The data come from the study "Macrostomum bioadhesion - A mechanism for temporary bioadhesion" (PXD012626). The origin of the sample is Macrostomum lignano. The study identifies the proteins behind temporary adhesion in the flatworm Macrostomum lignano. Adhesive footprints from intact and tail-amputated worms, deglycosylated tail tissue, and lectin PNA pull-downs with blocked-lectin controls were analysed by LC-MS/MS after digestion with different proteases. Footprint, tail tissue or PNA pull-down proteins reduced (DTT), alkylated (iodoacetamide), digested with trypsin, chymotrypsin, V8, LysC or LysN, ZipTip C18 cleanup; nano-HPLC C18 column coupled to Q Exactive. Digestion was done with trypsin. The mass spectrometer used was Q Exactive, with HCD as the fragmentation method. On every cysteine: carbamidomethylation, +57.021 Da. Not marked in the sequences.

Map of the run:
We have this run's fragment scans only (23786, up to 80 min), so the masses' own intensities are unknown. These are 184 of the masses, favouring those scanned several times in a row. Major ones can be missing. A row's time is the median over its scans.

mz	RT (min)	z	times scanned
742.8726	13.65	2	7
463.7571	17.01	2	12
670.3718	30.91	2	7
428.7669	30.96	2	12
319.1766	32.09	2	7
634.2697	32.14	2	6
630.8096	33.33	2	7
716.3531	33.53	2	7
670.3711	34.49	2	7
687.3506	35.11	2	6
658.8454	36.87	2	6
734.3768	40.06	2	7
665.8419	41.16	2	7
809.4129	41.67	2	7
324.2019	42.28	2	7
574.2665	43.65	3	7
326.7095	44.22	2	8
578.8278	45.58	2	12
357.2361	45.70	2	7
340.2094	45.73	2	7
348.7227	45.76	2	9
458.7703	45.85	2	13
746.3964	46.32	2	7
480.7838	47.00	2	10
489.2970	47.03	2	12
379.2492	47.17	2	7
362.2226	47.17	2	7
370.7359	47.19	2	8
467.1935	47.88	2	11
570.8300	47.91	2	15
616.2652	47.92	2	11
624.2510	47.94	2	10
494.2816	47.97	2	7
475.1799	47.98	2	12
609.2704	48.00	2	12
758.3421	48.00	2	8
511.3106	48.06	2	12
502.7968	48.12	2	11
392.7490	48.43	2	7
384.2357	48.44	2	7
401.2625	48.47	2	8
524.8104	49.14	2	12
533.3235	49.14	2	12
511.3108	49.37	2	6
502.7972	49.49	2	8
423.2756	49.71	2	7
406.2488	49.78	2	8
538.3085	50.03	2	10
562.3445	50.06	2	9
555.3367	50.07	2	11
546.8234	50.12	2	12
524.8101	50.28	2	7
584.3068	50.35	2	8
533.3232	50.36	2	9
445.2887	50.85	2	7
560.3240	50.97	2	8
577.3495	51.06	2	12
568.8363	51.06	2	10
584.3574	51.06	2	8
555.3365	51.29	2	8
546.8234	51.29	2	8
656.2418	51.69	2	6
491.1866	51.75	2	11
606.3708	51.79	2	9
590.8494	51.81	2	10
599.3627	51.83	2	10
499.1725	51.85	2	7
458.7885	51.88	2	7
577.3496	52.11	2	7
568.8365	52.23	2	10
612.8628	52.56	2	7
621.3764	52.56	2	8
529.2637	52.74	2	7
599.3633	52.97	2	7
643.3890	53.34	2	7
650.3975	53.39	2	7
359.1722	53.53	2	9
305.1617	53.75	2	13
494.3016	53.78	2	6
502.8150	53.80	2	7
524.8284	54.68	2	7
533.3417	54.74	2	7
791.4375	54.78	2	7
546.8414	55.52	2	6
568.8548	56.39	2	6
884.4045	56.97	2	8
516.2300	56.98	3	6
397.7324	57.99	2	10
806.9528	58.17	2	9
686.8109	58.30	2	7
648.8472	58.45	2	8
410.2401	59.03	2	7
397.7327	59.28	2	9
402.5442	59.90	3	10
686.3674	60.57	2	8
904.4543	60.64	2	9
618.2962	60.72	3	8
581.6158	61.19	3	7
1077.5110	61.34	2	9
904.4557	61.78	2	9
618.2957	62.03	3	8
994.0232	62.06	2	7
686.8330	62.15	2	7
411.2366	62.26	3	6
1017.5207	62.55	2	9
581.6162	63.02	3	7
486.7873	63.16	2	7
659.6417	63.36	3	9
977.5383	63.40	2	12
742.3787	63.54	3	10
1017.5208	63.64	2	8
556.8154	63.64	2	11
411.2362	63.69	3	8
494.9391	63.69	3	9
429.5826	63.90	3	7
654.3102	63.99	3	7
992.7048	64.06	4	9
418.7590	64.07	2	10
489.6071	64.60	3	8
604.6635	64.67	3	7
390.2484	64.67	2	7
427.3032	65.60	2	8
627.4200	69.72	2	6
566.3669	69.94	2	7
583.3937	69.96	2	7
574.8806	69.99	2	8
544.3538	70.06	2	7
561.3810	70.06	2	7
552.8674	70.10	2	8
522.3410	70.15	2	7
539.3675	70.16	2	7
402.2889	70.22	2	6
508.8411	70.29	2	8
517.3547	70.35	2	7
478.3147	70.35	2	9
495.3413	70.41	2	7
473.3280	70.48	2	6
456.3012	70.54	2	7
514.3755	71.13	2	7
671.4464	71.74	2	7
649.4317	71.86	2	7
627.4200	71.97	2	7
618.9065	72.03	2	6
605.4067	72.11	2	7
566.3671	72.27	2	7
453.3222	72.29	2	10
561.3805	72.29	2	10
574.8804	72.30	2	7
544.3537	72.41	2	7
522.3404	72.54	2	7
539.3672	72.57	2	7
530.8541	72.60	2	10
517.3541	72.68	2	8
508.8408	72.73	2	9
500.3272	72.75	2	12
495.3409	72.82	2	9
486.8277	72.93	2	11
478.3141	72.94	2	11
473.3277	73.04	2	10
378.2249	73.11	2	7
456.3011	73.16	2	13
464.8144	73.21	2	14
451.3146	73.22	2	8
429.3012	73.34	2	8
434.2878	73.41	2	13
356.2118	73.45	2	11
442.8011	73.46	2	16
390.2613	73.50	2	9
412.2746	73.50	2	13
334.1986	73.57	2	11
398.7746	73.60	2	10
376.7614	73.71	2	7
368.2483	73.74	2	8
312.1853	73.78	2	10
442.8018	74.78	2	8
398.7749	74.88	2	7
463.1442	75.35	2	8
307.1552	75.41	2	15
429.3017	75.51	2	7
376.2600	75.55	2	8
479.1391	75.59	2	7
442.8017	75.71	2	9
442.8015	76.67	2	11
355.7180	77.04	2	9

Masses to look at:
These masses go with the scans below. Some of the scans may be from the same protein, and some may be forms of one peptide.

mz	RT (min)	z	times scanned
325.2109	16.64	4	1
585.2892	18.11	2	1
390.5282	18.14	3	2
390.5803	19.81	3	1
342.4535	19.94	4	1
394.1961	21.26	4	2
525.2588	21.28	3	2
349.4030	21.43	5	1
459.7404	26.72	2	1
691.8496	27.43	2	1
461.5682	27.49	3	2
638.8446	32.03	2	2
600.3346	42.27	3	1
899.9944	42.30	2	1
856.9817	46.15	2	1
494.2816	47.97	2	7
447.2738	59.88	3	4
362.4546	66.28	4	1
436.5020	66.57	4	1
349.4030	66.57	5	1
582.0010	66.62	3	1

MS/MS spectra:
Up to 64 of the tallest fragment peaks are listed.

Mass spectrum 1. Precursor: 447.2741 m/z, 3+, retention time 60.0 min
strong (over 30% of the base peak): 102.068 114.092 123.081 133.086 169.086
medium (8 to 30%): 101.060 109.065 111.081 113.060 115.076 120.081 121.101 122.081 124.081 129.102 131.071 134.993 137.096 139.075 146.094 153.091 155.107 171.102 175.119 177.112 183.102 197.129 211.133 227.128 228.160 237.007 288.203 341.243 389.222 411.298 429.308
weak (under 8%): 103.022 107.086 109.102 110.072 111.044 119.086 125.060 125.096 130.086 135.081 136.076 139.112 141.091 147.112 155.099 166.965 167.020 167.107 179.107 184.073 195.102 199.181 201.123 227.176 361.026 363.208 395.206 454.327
Explained peaks: none
Assignment: no confident match

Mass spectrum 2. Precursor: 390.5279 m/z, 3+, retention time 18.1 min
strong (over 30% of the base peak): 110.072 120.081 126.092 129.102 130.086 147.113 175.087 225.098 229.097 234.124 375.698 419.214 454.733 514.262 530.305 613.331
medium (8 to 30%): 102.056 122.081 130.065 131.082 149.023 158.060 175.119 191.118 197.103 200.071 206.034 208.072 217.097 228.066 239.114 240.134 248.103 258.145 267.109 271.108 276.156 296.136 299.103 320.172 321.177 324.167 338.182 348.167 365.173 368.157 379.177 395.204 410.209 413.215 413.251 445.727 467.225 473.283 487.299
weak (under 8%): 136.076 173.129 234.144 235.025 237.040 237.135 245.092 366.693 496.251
Explained peaks:
147.113	y1
276.156	y2
413.215	y3
514.262	y4
613.331	y5
375.698	y6(2+)
419.214	y7(2+)
454.733	y8(2+)
129.102	y1-H2O
130.086	y1-NH3
258.145	y2-H2O
395.204	y3-H2O
496.251	y4-H2O
366.693	y6-H2O(2+)
410.209	y7-H2O(2+)
445.727	y8-H2O(2+)
245.092	b2-NH3
234.124	a2
197.103	internal SH-CO
225.098	internal SH
237.135	internal HV
239.114	internal TH
267.109	internal HE
296.136	internal ASH
320.172	internal HVT-H2O
324.167	internal SHV
338.182	internal HVT
368.157	internal THE
467.225	internal VTHE
102.056	immonium E
110.072	immonium H
120.081	immonium F
Assignment: NFASHVTHEK (prob. 99%)
Protein: Dynein light chain (A0A1I8FXY0)

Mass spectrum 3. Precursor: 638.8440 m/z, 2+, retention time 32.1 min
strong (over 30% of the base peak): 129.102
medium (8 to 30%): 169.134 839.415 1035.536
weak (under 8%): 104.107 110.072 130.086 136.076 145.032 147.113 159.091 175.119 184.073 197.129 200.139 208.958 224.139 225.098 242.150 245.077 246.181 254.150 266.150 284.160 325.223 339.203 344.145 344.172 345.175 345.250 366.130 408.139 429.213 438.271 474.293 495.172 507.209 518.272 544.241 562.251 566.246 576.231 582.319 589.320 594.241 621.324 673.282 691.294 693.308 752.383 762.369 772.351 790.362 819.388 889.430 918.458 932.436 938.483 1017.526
Explained peaks:
147.113	y1
246.181	y2
345.250	y3
474.293	y4
589.320	y5
752.383	y6
839.415	y7
938.483	y8
1035.536	y9
518.272	y9(2+)
582.319	y10(2+)
242.150	b2
339.203	b3
438.271	b4
932.436	b8
129.102	y1-H2O
130.086	y1-NH3
1017.526	y9-H2O
224.139	b2-H2O
254.150	b5-H2O(2+)
266.150	internal PVS-H2O
284.160	internal PVS
325.223	internal KPV
344.145	internal DEV
366.130	internal SYD
408.139	internal YDE
495.172	internal SYDE
507.209	internal YDEV
562.251	internal PVSYD
691.294	internal PVSYDE
136.076	immonium Y
Assignment: (+42.01)-AKPVSYDEVVK (prob. 99%)
Protein: Rhodanese domain-containing protein (BOX15_Mlig024498g1, A0A267FDH2)

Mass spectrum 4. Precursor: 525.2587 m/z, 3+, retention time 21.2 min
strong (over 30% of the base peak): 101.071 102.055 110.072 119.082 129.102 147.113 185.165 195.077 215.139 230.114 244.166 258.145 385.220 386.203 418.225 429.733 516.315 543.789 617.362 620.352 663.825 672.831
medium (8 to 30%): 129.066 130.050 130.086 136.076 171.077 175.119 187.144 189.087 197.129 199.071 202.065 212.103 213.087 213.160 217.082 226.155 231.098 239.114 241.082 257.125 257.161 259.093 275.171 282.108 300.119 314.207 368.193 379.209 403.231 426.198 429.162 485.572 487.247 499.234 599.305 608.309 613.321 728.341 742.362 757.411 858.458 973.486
Explained peaks:
147.113	y1
244.166	y2
620.352	y5
757.411	y6
379.209	y6(2+)
858.458	y7
429.733	y7(2+)
973.486	y8
487.247	y8(2+)
543.789	y9(2+)
608.309	y10(2+)
672.831	y11(2+)
230.114	b2
129.102	y1-H2O
130.086	y1-NH3
226.155	y2-H2O
599.305	y10-H2O(2+)
663.825	y11-H2O(2+)
728.341	y12-NH3(2+)
212.103	b2-H2O
213.087	b2-NH3
101.071	immonium Q
102.055	immonium E
110.072	immonium H
136.076	immonium Y
Assignment: TQEELDTHGRYPK (prob. 99%)
Protein: Rhodanese domain-containing protein (BOX15_Mlig024498g1, A0A267FDH2)

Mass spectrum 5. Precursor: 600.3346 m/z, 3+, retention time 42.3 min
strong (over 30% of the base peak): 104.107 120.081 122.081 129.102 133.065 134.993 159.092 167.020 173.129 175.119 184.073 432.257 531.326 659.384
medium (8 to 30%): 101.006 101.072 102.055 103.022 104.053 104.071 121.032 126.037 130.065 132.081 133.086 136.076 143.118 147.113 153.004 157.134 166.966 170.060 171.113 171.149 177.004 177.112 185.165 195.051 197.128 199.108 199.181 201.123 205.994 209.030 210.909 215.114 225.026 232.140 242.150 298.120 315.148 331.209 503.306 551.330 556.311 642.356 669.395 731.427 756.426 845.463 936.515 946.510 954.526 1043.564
Explained peaks:
175.119	y1
232.140	y2
331.209	y3
432.257	y4
531.326	y5
659.384	y6
845.463	y7
946.510	y8
1043.564	y9
556.311	b5
669.395	b6
756.426	b7
954.526	b9
215.114	y2-NH3
642.356	y6-NH3
936.515	b9-H2O
101.072	immonium Q
159.092	immonium W
Assignment: KLDAQLSPTWQVTVGR (prob. 99%)
Protein: Dynein light chain (A0A1I8FXY0)

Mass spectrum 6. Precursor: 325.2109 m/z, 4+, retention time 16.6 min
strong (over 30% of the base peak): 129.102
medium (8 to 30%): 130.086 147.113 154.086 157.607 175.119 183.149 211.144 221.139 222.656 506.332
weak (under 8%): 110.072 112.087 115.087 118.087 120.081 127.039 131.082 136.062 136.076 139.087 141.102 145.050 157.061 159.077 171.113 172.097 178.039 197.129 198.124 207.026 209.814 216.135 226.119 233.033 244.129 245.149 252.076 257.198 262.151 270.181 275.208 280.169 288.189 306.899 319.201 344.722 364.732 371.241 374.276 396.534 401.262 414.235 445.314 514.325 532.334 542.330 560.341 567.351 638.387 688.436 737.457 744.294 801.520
Explained peaks:
147.113	y1
275.208	y2
374.276	y3
445.314	y4
560.341	y5
688.436	y6
344.722	y6(2+)
801.520	y7
401.262	y7(2+)
506.332	y9(2+)
159.077	b2
129.102	y1-H2O
130.086	y1-NH3
257.198	y2-H2O
542.330	y5-H2O
567.351	b11-H2O(2+)
131.082	a2
Assignment: ASKPLIKDAVKK (prob. 99%)
Protein: Large ribosomal subunit protein uL23 N-terminal domain-containing protein (BOX15_Mlig022537g1, A0A267G2U2)

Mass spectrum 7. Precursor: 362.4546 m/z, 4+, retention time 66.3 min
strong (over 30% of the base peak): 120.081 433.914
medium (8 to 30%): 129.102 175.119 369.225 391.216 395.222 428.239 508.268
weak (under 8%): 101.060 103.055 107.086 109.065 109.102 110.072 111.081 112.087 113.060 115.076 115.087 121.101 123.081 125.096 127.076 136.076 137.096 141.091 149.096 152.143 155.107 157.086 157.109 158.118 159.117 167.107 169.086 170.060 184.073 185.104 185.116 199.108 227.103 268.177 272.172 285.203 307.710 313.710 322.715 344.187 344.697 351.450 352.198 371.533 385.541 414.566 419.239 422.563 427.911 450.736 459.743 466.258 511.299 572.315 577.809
Explained peaks:
175.119	y1
272.172	y2
369.225	y3
185.116	y3(2+)
344.697	y5(2+)
395.222	y6(2+)
459.743	y7(2+)
508.268	y8(2+)
391.216	y9(3+)
433.914	y10(3+)
157.109	y1-H2O
352.198	y3-NH3
450.736	y7-H2O(2+)
577.809	y9-NH3(2+)
199.108	internal PE-CO
227.103	internal PE
285.203	internal KR
511.299	internal KRPE
112.087	immonium R-NH3
120.081	immonium F
136.076	immonium Y
Assignment: FKRPETYRPPR (prob. 99%)
Protein: Large ribosomal subunit protein uL23 N-terminal domain-containing protein (BOX15_Mlig022537g1, A0A267G2U2)

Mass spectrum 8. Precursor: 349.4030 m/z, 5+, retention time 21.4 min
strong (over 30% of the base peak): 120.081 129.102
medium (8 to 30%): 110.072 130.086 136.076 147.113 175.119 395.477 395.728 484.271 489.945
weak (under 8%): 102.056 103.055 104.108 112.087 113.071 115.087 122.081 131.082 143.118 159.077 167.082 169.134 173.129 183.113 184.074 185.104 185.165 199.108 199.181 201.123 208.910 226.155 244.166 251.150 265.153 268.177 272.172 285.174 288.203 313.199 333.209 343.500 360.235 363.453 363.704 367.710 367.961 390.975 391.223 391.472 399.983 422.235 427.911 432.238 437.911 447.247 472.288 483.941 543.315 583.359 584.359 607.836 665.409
Relative to scan 7, the neutral mass is about 296.19 Da heavier. Moved by the same mass, divided by the ion's charge: that scan's y3 to 665.409 (y6 here), y3(2+) to 333.209 (y6(2+) here), y6(2+) to 543.315 (y9(2+) here), y7(2+) to 607.836 (y10(2+) here), y9(3+) to 489.945 (y12(3+) here).
Explained peaks:
147.113	y1
244.166	y2
665.409	y6
333.209	y6(2+)
543.315	y9(2+)
607.836	y10(2+)
437.911	y11(3+)
489.945	y12(3+)
129.102	y1-H2O
130.086	y1-NH3
226.155	y2-H2O
102.056	immonium E
112.087	immonium R-NH3
120.081	immonium F
136.076	immonium Y
Assignment: FKRPETYRPPRAPK (prob. 99%)
Protein: Large ribosomal subunit protein uL23 N-terminal domain-containing protein (BOX15_Mlig022537g1, A0A267G2U2)

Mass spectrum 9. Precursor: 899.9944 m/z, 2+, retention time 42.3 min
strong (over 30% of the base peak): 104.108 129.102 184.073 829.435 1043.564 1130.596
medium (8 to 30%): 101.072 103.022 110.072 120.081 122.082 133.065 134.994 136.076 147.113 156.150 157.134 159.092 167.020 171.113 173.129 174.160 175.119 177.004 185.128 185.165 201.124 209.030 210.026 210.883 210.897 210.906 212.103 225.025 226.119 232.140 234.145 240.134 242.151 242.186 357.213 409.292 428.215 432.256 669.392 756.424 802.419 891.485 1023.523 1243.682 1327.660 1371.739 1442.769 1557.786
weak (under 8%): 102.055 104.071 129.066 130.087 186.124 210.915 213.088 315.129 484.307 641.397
Same neutral mass as scan 5, at another charge and at about the same time. The peaks in common include scan 5's b6, b7, y1, y2, y4 and y9.
Explained peaks:
175.119	y1
232.140	y2
432.256	y4
1043.564	y9
1130.596	y10
1243.682	y11
1371.739	y12
1442.769	y13
242.186	b2
357.213	b3
669.392	b6
756.424	b7
641.397	a6
891.485	parent-NH3(2+)
315.129	internal DAQ
428.215	internal LDAQ
101.072	immonium Q
159.092	immonium W
Assignment: KLDAQLSPTWQVTVGR (prob. 99%)
Protein: Dynein light chain (A0A1I8FXY0)

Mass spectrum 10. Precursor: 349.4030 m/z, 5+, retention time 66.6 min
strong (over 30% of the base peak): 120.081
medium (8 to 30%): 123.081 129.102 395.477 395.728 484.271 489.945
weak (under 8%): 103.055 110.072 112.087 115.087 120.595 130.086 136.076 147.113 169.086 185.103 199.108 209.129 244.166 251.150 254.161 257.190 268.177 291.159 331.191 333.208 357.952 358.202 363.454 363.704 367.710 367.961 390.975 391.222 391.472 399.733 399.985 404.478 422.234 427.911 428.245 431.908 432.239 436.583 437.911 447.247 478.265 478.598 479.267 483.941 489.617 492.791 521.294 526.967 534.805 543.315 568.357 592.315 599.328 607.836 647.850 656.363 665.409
Same precursor as scan 8, but 45 min later. Shared peaks include that scan's y1, y2, y6, y6(2+), y9(2+), y10(2+), y11(3+) and y12(3+).
Explained peaks:
147.113	y1
244.166	y2
568.357	y5
665.409	y6
333.208	y6(2+)
492.791	y8(2+)
543.315	y9(2+)
607.836	y10(2+)
656.363	y11(2+)
437.911	y11(3+)
489.945	y12(3+)
129.102	y1-H2O
130.086	y1-NH3
534.805	y9-NH3(2+)
599.328	y10-NH3(2+)
647.850	y11-NH3(2+)
254.161	internal RP
112.087	immonium R-NH3
120.081	immonium F
136.076	immonium Y
Assignment: FKRPETYRPPRAPK (prob. 99%)
Protein: Large ribosomal subunit protein uL23 N-terminal domain-containing protein (BOX15_Mlig022537g1, A0A267G2U2)

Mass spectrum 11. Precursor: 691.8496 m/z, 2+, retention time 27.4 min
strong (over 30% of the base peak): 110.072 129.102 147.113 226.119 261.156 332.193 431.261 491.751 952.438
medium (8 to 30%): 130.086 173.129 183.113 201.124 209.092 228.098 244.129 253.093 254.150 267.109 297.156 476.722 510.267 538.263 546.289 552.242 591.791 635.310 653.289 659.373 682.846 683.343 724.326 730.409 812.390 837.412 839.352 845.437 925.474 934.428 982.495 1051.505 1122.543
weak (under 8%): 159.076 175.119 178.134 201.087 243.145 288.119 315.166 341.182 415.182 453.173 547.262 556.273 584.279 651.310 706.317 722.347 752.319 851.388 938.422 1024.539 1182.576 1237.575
Explained peaks:
147.113	y1
261.156	y2
332.193	y3
431.261	y4
546.289	y5
659.373	y6
730.409	y7
845.437	y8
982.495	y9
491.751	y9(2+)
556.273	y10(2+)
1182.576	y11
591.791	y11(2+)
635.310	y12(2+)
201.124	b2
538.263	b5
653.289	b6
724.326	b7
837.412	b8
952.438	b9
476.722	b9(2+)
1051.505	b10
1122.543	b11
129.102	y1-H2O
130.086	y1-NH3
243.145	y2-H2O
244.129	y2-NH3
315.166	y3-NH3
183.113	b2-H2O
254.150	b3-H2O
706.317	b7-H2O
934.428	b9-H2O
173.129	a2
510.267	a5
682.846	parent-H2O(2+)
683.343	parent-NH3(2+)
159.076	internal SA
201.087	internal AE
253.093	internal HD
267.109	internal EH
288.119	internal SAE
415.182	internal DALD
453.173	internal AEHD
110.072	immonium H
Assignment: LSAEHDALDVANK (prob. 99%)
Protein: Large ribosomal subunit protein uL23 N-terminal domain-containing protein (BOX15_Mlig022537g1, A0A267G2U2)

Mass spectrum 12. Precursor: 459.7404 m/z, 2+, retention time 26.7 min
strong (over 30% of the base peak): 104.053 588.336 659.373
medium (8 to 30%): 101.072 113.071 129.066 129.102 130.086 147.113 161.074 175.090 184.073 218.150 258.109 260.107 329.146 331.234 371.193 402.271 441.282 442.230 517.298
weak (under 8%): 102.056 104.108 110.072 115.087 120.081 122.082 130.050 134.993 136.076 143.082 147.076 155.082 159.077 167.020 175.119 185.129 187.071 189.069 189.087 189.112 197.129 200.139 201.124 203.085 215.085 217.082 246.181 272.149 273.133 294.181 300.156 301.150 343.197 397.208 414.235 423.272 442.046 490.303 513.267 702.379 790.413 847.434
Explained peaks:
147.113	y1
218.150	y2
331.234	y3
402.271	y4
517.298	y5
588.336	y6
659.373	y7
790.413	y8
847.434	y9
129.066	b2
260.107	b3
129.102	y1-H2O
130.086	y1-NH3
200.139	y2-H2O
201.124	y2-NH3
101.072	a2
115.087	internal AA-CO
143.082	internal AA
159.077	internal AD-CO
161.074	internal GM-CO
175.090	internal MA-CO
185.129	internal AL
187.071	internal AD
189.069	internal GM
203.085	internal MA
258.109	internal AAD
300.156	internal DAL
329.146	internal AADA
371.193	internal ADAL
104.053	immonium M
Assignment: AGMAADALAK (prob. 99%)
Protein: Rhodanese domain-containing protein (BOX15_Mlig024498g1, A0A267FDH2)

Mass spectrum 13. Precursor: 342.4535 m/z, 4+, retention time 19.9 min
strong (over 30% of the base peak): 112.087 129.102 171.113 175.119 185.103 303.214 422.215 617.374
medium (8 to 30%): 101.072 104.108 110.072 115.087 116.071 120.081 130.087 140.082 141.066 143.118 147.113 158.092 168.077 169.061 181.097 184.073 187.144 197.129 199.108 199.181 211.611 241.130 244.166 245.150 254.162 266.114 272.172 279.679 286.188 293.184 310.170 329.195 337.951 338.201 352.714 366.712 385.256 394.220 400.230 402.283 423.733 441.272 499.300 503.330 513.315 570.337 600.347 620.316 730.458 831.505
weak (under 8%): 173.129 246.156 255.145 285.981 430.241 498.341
Explained peaks:
175.119	y1
303.214	y2
402.283	y3
503.330	y4
617.374	y5
730.458	y6
831.505	y7
286.188	y2-NH3
385.256	y3-NH3
600.347	y5-NH3
168.077	b2-H2O
169.061	b2-NH3
266.114	b3-NH3
422.215	b4-NH3
211.611	b4-NH3(2+)
620.316	b6-NH3
310.170	b6-H2O(2+)
366.712	b7-H2O(2+)
423.733	b8-H2O(2+)
101.072	a1
158.092	a2
255.145	a3
337.951	parent-H2O(4+)
338.201	parent-NH3(4+)
171.113	internal PT-CO
181.097	internal PT-H2O
199.108	internal PT
254.162	internal PR
112.087	immonium R-NH3
Assignment: QGPRPTLNTVKR (prob. 99%)
Protein: Large ribosomal subunit protein eL28 (BOX15_Mlig017654g1, A0A267FQU9)

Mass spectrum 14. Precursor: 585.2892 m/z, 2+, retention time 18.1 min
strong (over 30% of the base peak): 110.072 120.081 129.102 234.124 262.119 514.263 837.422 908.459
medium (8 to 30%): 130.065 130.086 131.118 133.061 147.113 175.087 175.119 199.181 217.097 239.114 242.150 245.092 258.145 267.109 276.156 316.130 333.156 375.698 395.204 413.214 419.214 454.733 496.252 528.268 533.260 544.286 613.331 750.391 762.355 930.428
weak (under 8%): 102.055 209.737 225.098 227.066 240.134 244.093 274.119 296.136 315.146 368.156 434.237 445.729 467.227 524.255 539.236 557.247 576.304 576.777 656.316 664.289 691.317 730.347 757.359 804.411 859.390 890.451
Same neutral mass as scan 2, at another charge and at about the same time. The peaks in common include that scan's y1, y2, y3, y4, y5, y6(2+), y7(2+) and y8(2+).
Explained peaks:
147.113	y1
276.156	y2
413.214	y3
514.263	y4
613.331	y5
750.391	y6
375.698	y6(2+)
837.422	y7
419.214	y7(2+)
908.459	y8
454.733	y8(2+)
528.268	y9(2+)
262.119	b2
333.156	b3
557.247	b5
656.316	b6
757.359	b7
129.102	y1-H2O
130.086	y1-NH3
258.145	y2-H2O
395.204	y3-H2O
496.252	y4-H2O
890.451	y8-H2O
445.729	y8-H2O(2+)
245.092	b2-NH3
315.146	b3-H2O
316.130	b3-NH3
539.236	b5-H2O
234.124	a2
576.777	parent-NH3(2+)
225.098	internal SH
239.114	internal TH
267.109	internal HE
296.136	internal ASH
368.156	internal THE
467.227	internal VTHE
102.055	immonium E
110.072	immonium H
120.081	immonium F
Assignment: NFASHVTHEK (prob. 99%)
Protein: Dynein light chain (A0A1I8FXY0)

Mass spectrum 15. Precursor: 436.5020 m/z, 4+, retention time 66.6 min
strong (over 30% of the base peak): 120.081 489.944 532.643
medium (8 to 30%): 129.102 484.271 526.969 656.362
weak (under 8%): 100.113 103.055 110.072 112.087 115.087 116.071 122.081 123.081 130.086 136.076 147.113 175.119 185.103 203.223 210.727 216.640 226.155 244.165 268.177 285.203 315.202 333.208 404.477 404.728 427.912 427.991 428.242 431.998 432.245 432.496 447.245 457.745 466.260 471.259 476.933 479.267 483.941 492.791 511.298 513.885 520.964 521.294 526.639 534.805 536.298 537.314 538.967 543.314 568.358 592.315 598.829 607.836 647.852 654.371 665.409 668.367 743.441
The same neutral mass as scan 8, in a different charge state, but 45 min later. The peaks in common include scan 8's y1, y2, y6, y6(2+), y9(2+), y10(2+) and y12(3+).
Explained peaks:
147.113	y1
244.165	y2
315.202	y3
568.358	y5
665.409	y6
333.208	y6(2+)
492.791	y8(2+)
543.314	y9(2+)
607.836	y10(2+)
656.362	y11(2+)
489.944	y12(3+)
532.643	y13(3+)
216.640	b3(2+)
476.933	b11(3+)
129.102	y1-H2O
130.086	y1-NH3
226.155	y2-H2O
534.805	y9-NH3(2+)
598.829	y10-H2O(2+)
647.852	y11-NH3(2+)
431.998	parent-H2O(4+)
432.245	parent-NH3(4+)
285.203	internal KR
511.298	internal KRPE
112.087	immonium R-NH3
120.081	immonium F
136.076	immonium Y
432.496	parent-NH3(4+) M+1
Assignment: FKRPETYRPPRAPK (prob. 99%)
Protein: Large ribosomal subunit protein uL23 N-terminal domain-containing protein (BOX15_Mlig022537g1, A0A267G2U2)

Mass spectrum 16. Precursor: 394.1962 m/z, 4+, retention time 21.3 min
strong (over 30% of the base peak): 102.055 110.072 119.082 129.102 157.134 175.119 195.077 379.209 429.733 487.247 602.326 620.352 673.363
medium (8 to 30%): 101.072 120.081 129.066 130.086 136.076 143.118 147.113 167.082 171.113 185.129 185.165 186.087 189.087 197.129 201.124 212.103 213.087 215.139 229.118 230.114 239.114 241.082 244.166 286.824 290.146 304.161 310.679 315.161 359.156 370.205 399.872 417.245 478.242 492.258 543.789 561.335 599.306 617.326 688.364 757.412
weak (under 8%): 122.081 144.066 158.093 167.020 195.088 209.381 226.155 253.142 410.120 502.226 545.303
The same neutral mass as scan 4, in a different charge state and at about the same time. Shared peaks include scan 4's y1, y2, y5, y6, y6(2+), y7(2+), y8(2+) and y9(2+).
Explained peaks:
147.113	y1
244.166	y2
620.352	y5
310.679	y5(2+)
757.412	y6
379.209	y6(2+)
253.142	y6(3+)
429.733	y7(2+)
286.824	y7(3+)
487.247	y8(2+)
543.789	y9(2+)
230.114	b2
359.156	b3
129.102	y1-H2O
130.086	y1-NH3
226.155	y2-H2O
478.242	y8-H2O(2+)
599.306	y10-H2O(2+)
212.103	b2-H2O
213.087	b2-NH3
101.072	immonium Q
102.055	immonium E
110.072	immonium H
136.076	immonium Y
Assignment: TQEELDTHGRYPK (prob. 99%)
Protein: Rhodanese domain-containing protein (BOX15_Mlig024498g1, A0A267FDH2)

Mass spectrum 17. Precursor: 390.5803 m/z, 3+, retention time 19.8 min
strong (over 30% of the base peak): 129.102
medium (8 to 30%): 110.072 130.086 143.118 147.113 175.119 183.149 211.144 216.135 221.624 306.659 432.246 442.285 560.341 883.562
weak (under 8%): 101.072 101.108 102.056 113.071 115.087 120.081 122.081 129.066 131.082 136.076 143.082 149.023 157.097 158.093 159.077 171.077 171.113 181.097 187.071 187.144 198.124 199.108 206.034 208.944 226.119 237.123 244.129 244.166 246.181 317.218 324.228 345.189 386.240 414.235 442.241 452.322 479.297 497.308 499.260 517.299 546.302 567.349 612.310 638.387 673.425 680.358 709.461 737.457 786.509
Against scan 6, the neutral mass is about 128.10 Da lighter. The peaks in common include that scan's b2 and y1. Moved by the same mass: that scan's y3 to 246.181 (y2 here), y4 to 317.218 (y3 here), y5 to 432.246 (y4 here), y6 to 560.341 (y5 here), y7 to 673.425 (y6 here).
Explained peaks:
147.113	y1
246.181	y2
317.218	y3
432.246	y4
560.341	y5
673.425	y6
786.509	y7
883.562	y8
442.285	y8(2+)
159.077	b2
497.308	b5
129.102	y1-H2O
130.086	y1-NH3
414.235	y4-H2O
479.297	b5-H2O
131.082	a2
324.228	internal PLI
452.322	internal KPLI
567.349	internal PLIKD
638.387	internal PLIKDA
101.108	immonium K
Assignment: ASKPLIKDAVK (prob. 99%)
Protein: Large ribosomal subunit protein uL23 N-terminal domain-containing protein (BOX15_Mlig022537g1, A0A267G2U2)

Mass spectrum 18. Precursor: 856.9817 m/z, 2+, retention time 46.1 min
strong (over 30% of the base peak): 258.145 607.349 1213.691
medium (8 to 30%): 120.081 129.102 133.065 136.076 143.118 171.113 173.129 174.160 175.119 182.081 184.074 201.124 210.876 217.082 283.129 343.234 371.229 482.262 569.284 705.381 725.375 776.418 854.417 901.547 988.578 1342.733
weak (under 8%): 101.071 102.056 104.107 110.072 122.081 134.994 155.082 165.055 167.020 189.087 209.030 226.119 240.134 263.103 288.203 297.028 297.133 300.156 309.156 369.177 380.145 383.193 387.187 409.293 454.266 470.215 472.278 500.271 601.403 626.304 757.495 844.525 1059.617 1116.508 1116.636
Explained peaks:
175.119	y1
288.203	y2
601.403	y5
757.495	y7
844.525	y8
901.547	y9
988.578	y10
1059.617	y11
1116.636	y12
1213.691	y13
607.349	y13(2+)
1342.733	y14
201.124	b2
258.145	b3
371.229	b4
500.271	b5
240.134	b3-H2O
482.262	b5-H2O
173.129	a2
343.234	a4
472.278	a5
143.118	internal GI-CO
155.082	internal PG
171.113	internal GI
226.119	internal PGA
300.156	internal GIE
102.056	immonium E
Assignment: TVGIEPGASGSGVTLVLR (prob. 99%)
Protein: Large ribosomal subunit protein eL28 (BOX15_Mlig017654g1, A0A267FQU9)

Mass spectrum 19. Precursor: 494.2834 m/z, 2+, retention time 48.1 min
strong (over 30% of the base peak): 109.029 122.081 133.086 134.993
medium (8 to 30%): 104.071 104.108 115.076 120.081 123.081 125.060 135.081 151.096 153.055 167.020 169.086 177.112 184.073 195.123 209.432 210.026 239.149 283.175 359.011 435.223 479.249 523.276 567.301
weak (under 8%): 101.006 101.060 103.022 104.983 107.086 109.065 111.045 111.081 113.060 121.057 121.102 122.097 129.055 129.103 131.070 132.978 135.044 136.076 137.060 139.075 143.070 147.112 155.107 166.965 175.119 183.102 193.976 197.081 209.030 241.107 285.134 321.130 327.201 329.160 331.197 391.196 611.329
Explained peaks: none
Assignment: unidentified

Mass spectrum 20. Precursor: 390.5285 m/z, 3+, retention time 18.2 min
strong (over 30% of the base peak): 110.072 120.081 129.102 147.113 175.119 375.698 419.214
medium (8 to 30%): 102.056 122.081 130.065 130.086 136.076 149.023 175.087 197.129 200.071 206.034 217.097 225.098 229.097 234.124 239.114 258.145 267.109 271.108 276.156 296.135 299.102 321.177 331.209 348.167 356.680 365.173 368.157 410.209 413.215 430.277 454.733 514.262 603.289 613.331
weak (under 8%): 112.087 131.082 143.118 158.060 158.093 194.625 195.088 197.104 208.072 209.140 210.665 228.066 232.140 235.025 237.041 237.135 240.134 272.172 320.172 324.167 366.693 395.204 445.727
The same neutral mass as scan 14, at another charge and at about the same time. The peaks in common include scan 14's y1, y2, y3, y4, y5, y6(2+), y7(2+) and y8(2+).
Explained peaks:
147.113	y1
276.156	y2
413.215	y3
514.262	y4
613.331	y5
375.698	y6(2+)
419.214	y7(2+)
454.733	y8(2+)
129.102	y1-H2O
130.086	y1-NH3
258.145	y2-H2O
395.204	y3-H2O
366.693	y6-H2O(2+)
410.209	y7-H2O(2+)
445.727	y8-H2O(2+)
234.124	a2
197.104	internal SH-CO
209.140	internal HV-CO
225.098	internal SH
237.135	internal HV
239.114	internal TH
267.109	internal HE
296.135	internal ASH
324.167	internal SHV
368.157	internal THE
102.056	immonium E
110.072	immonium H
120.081	immonium F
Assignment: NFASHVTHEK (prob. 99%)
Protein: Dynein light chain (A0A1I8FXY0)

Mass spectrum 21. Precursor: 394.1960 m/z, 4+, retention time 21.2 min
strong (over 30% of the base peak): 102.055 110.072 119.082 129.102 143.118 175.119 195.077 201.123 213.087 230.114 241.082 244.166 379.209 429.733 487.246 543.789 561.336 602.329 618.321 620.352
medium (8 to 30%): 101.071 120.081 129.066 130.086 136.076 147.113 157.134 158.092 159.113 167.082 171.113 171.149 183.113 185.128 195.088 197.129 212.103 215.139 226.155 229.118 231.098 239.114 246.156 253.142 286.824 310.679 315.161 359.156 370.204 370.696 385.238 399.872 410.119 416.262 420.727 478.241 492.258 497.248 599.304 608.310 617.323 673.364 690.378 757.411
The same neutral mass as scan 4, in a different charge state and at about the same time. Shared peaks include that scan's y2, y5, y6, y6(2+), y7(2+), y8(2+), y9(2+) and y10(2+).
Explained peaks:
147.113	y1
244.166	y2
620.352	y5
310.679	y5(2+)
757.411	y6
379.209	y6(2+)
253.142	y6(3+)
429.733	y7(2+)
286.824	y7(3+)
487.246	y8(2+)
543.789	y9(2+)
608.310	y10(2+)
230.114	b2
359.156	b3
129.102	y1-H2O
130.086	y1-NH3
226.155	y2-H2O
370.696	y6-NH3(2+)
420.727	y7-H2O(2+)
478.241	y8-H2O(2+)
599.304	y10-H2O(2+)
212.103	b2-H2O
213.087	b2-NH3
195.088	internal HG
201.123	internal LD-CO
229.118	internal LD
239.114	internal TH
101.071	immonium Q
102.055	immonium E
110.072	immonium H
136.076	immonium Y
Assignment: TQEELDTHGRYPK (prob. 99%)
Protein: Rhodanese domain-containing protein (BOX15_Mlig024498g1, A0A267FDH2)

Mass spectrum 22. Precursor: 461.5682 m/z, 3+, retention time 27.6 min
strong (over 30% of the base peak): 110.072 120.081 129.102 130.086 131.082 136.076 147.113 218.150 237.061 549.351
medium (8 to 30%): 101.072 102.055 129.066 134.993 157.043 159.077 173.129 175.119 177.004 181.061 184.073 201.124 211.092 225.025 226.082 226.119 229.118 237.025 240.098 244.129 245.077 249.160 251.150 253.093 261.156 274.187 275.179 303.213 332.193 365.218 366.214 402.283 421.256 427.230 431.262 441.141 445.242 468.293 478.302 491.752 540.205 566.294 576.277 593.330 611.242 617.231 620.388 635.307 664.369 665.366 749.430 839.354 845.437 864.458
The same neutral mass as scan 11, in a different charge state and at about the same time. The peaks in common include that scan's b2, y1, y2, y3, y4, y8, y9(2+) and y12(2+).
Explained peaks:
147.113	y1
261.156	y2
131.082	y2(2+)
332.193	y3
431.262	y4
845.437	y8
491.752	y9(2+)
635.307	y12(2+)
201.124	b2
129.102	y1-H2O
130.086	y1-NH3
244.129	y2-NH3
173.129	a2
102.055	immonium E
110.072	immonium H
Assignment: LSAEHDALDVANK (prob. 99%)
Protein: Large ribosomal subunit protein uL23 N-terminal domain-containing protein (BOX15_Mlig022537g1, A0A267G2U2)

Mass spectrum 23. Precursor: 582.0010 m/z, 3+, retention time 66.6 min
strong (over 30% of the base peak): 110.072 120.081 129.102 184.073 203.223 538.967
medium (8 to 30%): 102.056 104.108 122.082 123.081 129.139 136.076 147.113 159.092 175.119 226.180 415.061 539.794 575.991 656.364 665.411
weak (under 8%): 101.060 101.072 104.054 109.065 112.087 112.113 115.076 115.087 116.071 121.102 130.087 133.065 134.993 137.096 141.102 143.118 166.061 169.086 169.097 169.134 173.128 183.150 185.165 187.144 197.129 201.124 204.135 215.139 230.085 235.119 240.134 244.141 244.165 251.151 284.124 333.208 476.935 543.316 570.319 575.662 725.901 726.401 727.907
Explained peaks:
147.113	y1
244.165	y2
665.411	y6
333.208	y6(2+)
543.316	y9(2+)
656.364	y11(2+)
539.794	b8(2+)
129.102	y1-H2O
130.087	y1-NH3
725.901	y12-NH3(2+)
575.662	parent-H2O(3+)
575.991	parent-NH3(3+)
102.056	immonium E
112.087	immonium R-NH3
120.081	immonium F
136.076	immonium Y
726.401	y12-NH3(2+) M+1
Assignment: FKRPETYRPPRAPK selected as M+1 (prob. 80%); else something unlisted (prob. 20%)
Protein: Large ribosomal subunit protein uL23 N-terminal domain-containing protein (BOX15_Mlig022537g1, A0A267G2U2), if the peptide is right

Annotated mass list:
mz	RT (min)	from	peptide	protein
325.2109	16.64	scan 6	ASKPLIKDAVKK	Large ribosomal subunit protein uL23 N-terminal domain-containing protein (A0A267G2U2)
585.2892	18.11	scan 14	NFASHVTHEK	Dynein light chain (A0A1I8FXY0)
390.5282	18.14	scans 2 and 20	NFASHVTHEK	Dynein light chain (A0A1I8FXY0)
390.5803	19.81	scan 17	ASKPLIKDAVK	Large ribosomal subunit protein uL23 N-terminal domain-containing protein (A0A267G2U2)
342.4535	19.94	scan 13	QGPRPTLNTVKR	Large ribosomal subunit protein eL28 (A0A267FQU9)
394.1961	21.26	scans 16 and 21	TQEELDTHGRYPK	Rhodanese domain-containing protein (A0A267FDH2)
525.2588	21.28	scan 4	TQEELDTHGRYPK	Rhodanese domain-containing protein (A0A267FDH2)
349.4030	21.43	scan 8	FKRPETYRPPRAPK	Large ribosomal subunit protein uL23 N-terminal domain-containing protein (A0A267G2U2)
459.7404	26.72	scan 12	AGMAADALAK	Rhodanese domain-containing protein (A0A267FDH2)
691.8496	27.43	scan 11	LSAEHDALDVANK	Large ribosomal subunit protein uL23 N-terminal domain-containing protein (A0A267G2U2)
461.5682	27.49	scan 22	LSAEHDALDVANK	Large ribosomal subunit protein uL23 N-terminal domain-containing protein (A0A267G2U2)
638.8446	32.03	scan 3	(+42.01)-AKPVSYDEVVK	Rhodanese domain-containing protein (A0A267FDH2)
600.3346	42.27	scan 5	KLDAQLSPTWQVTVGR	Dynein light chain (A0A1I8FXY0)
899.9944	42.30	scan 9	KLDAQLSPTWQVTVGR	Dynein light chain (A0A1I8FXY0)
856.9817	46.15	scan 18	TVGIEPGASGSGVTLVLR	Large ribosomal subunit protein eL28 (A0A267FQU9)
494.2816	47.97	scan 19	likely a PEG-type polymer or detergent, one of a series 44.026 Da apart in neutral mass	-
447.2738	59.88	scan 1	likely a PEG-type polymer or detergent, one of a series 44.026 Da apart in neutral mass	-
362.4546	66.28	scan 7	FKRPETYRPPR	Large ribosomal subunit protein uL23 N-terminal domain-containing protein (A0A267G2U2)
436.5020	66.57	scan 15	FKRPETYRPPRAPK	Large ribosomal subunit protein uL23 N-terminal domain-containing protein (A0A267G2U2)
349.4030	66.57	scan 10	FKRPETYRPPRAPK	Large ribosomal subunit protein uL23 N-terminal domain-containing protein (A0A267G2U2)
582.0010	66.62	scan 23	FKRPETYRPPRAPK selected as M+1 (uncertain)	Large ribosomal subunit protein uL23 N-terminal domain-containing protein (A0A267G2U2), if the peptide is right

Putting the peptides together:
- Scans 2, 5, 9, 14 and 20: 2 peptides of Dynein light chain (A0A1I8FXY0). These scans cover residues 111-136 of its 156 residues.
- Scans 3, 4, 12, 16 and 21: 3 peptides of Rhodanese domain-containing protein (BOX15_Mlig024498g1, A0A267FDH2). These scans cover residues 2-12, 26-38 and 83-92 of its 121 residues.
- Scans 6, 7, 8, 10, 11, 15, 17 and 22: 5 peptides of Large ribosomal subunit protein uL23 N-terminal domain-containing protein (BOX15_Mlig022537g1, A0A267G2U2). These scans cover residues 28-41, 86-97 and 122-134 of its 138 residues. Scan 23 may belong here too.
- Scans 13 and 18: 2 peptides of Large ribosomal subunit protein eL28 (BOX15_Mlig017654g1, A0A267FQU9). These scans cover residues 51-68 and 88-99 of its 131 residues.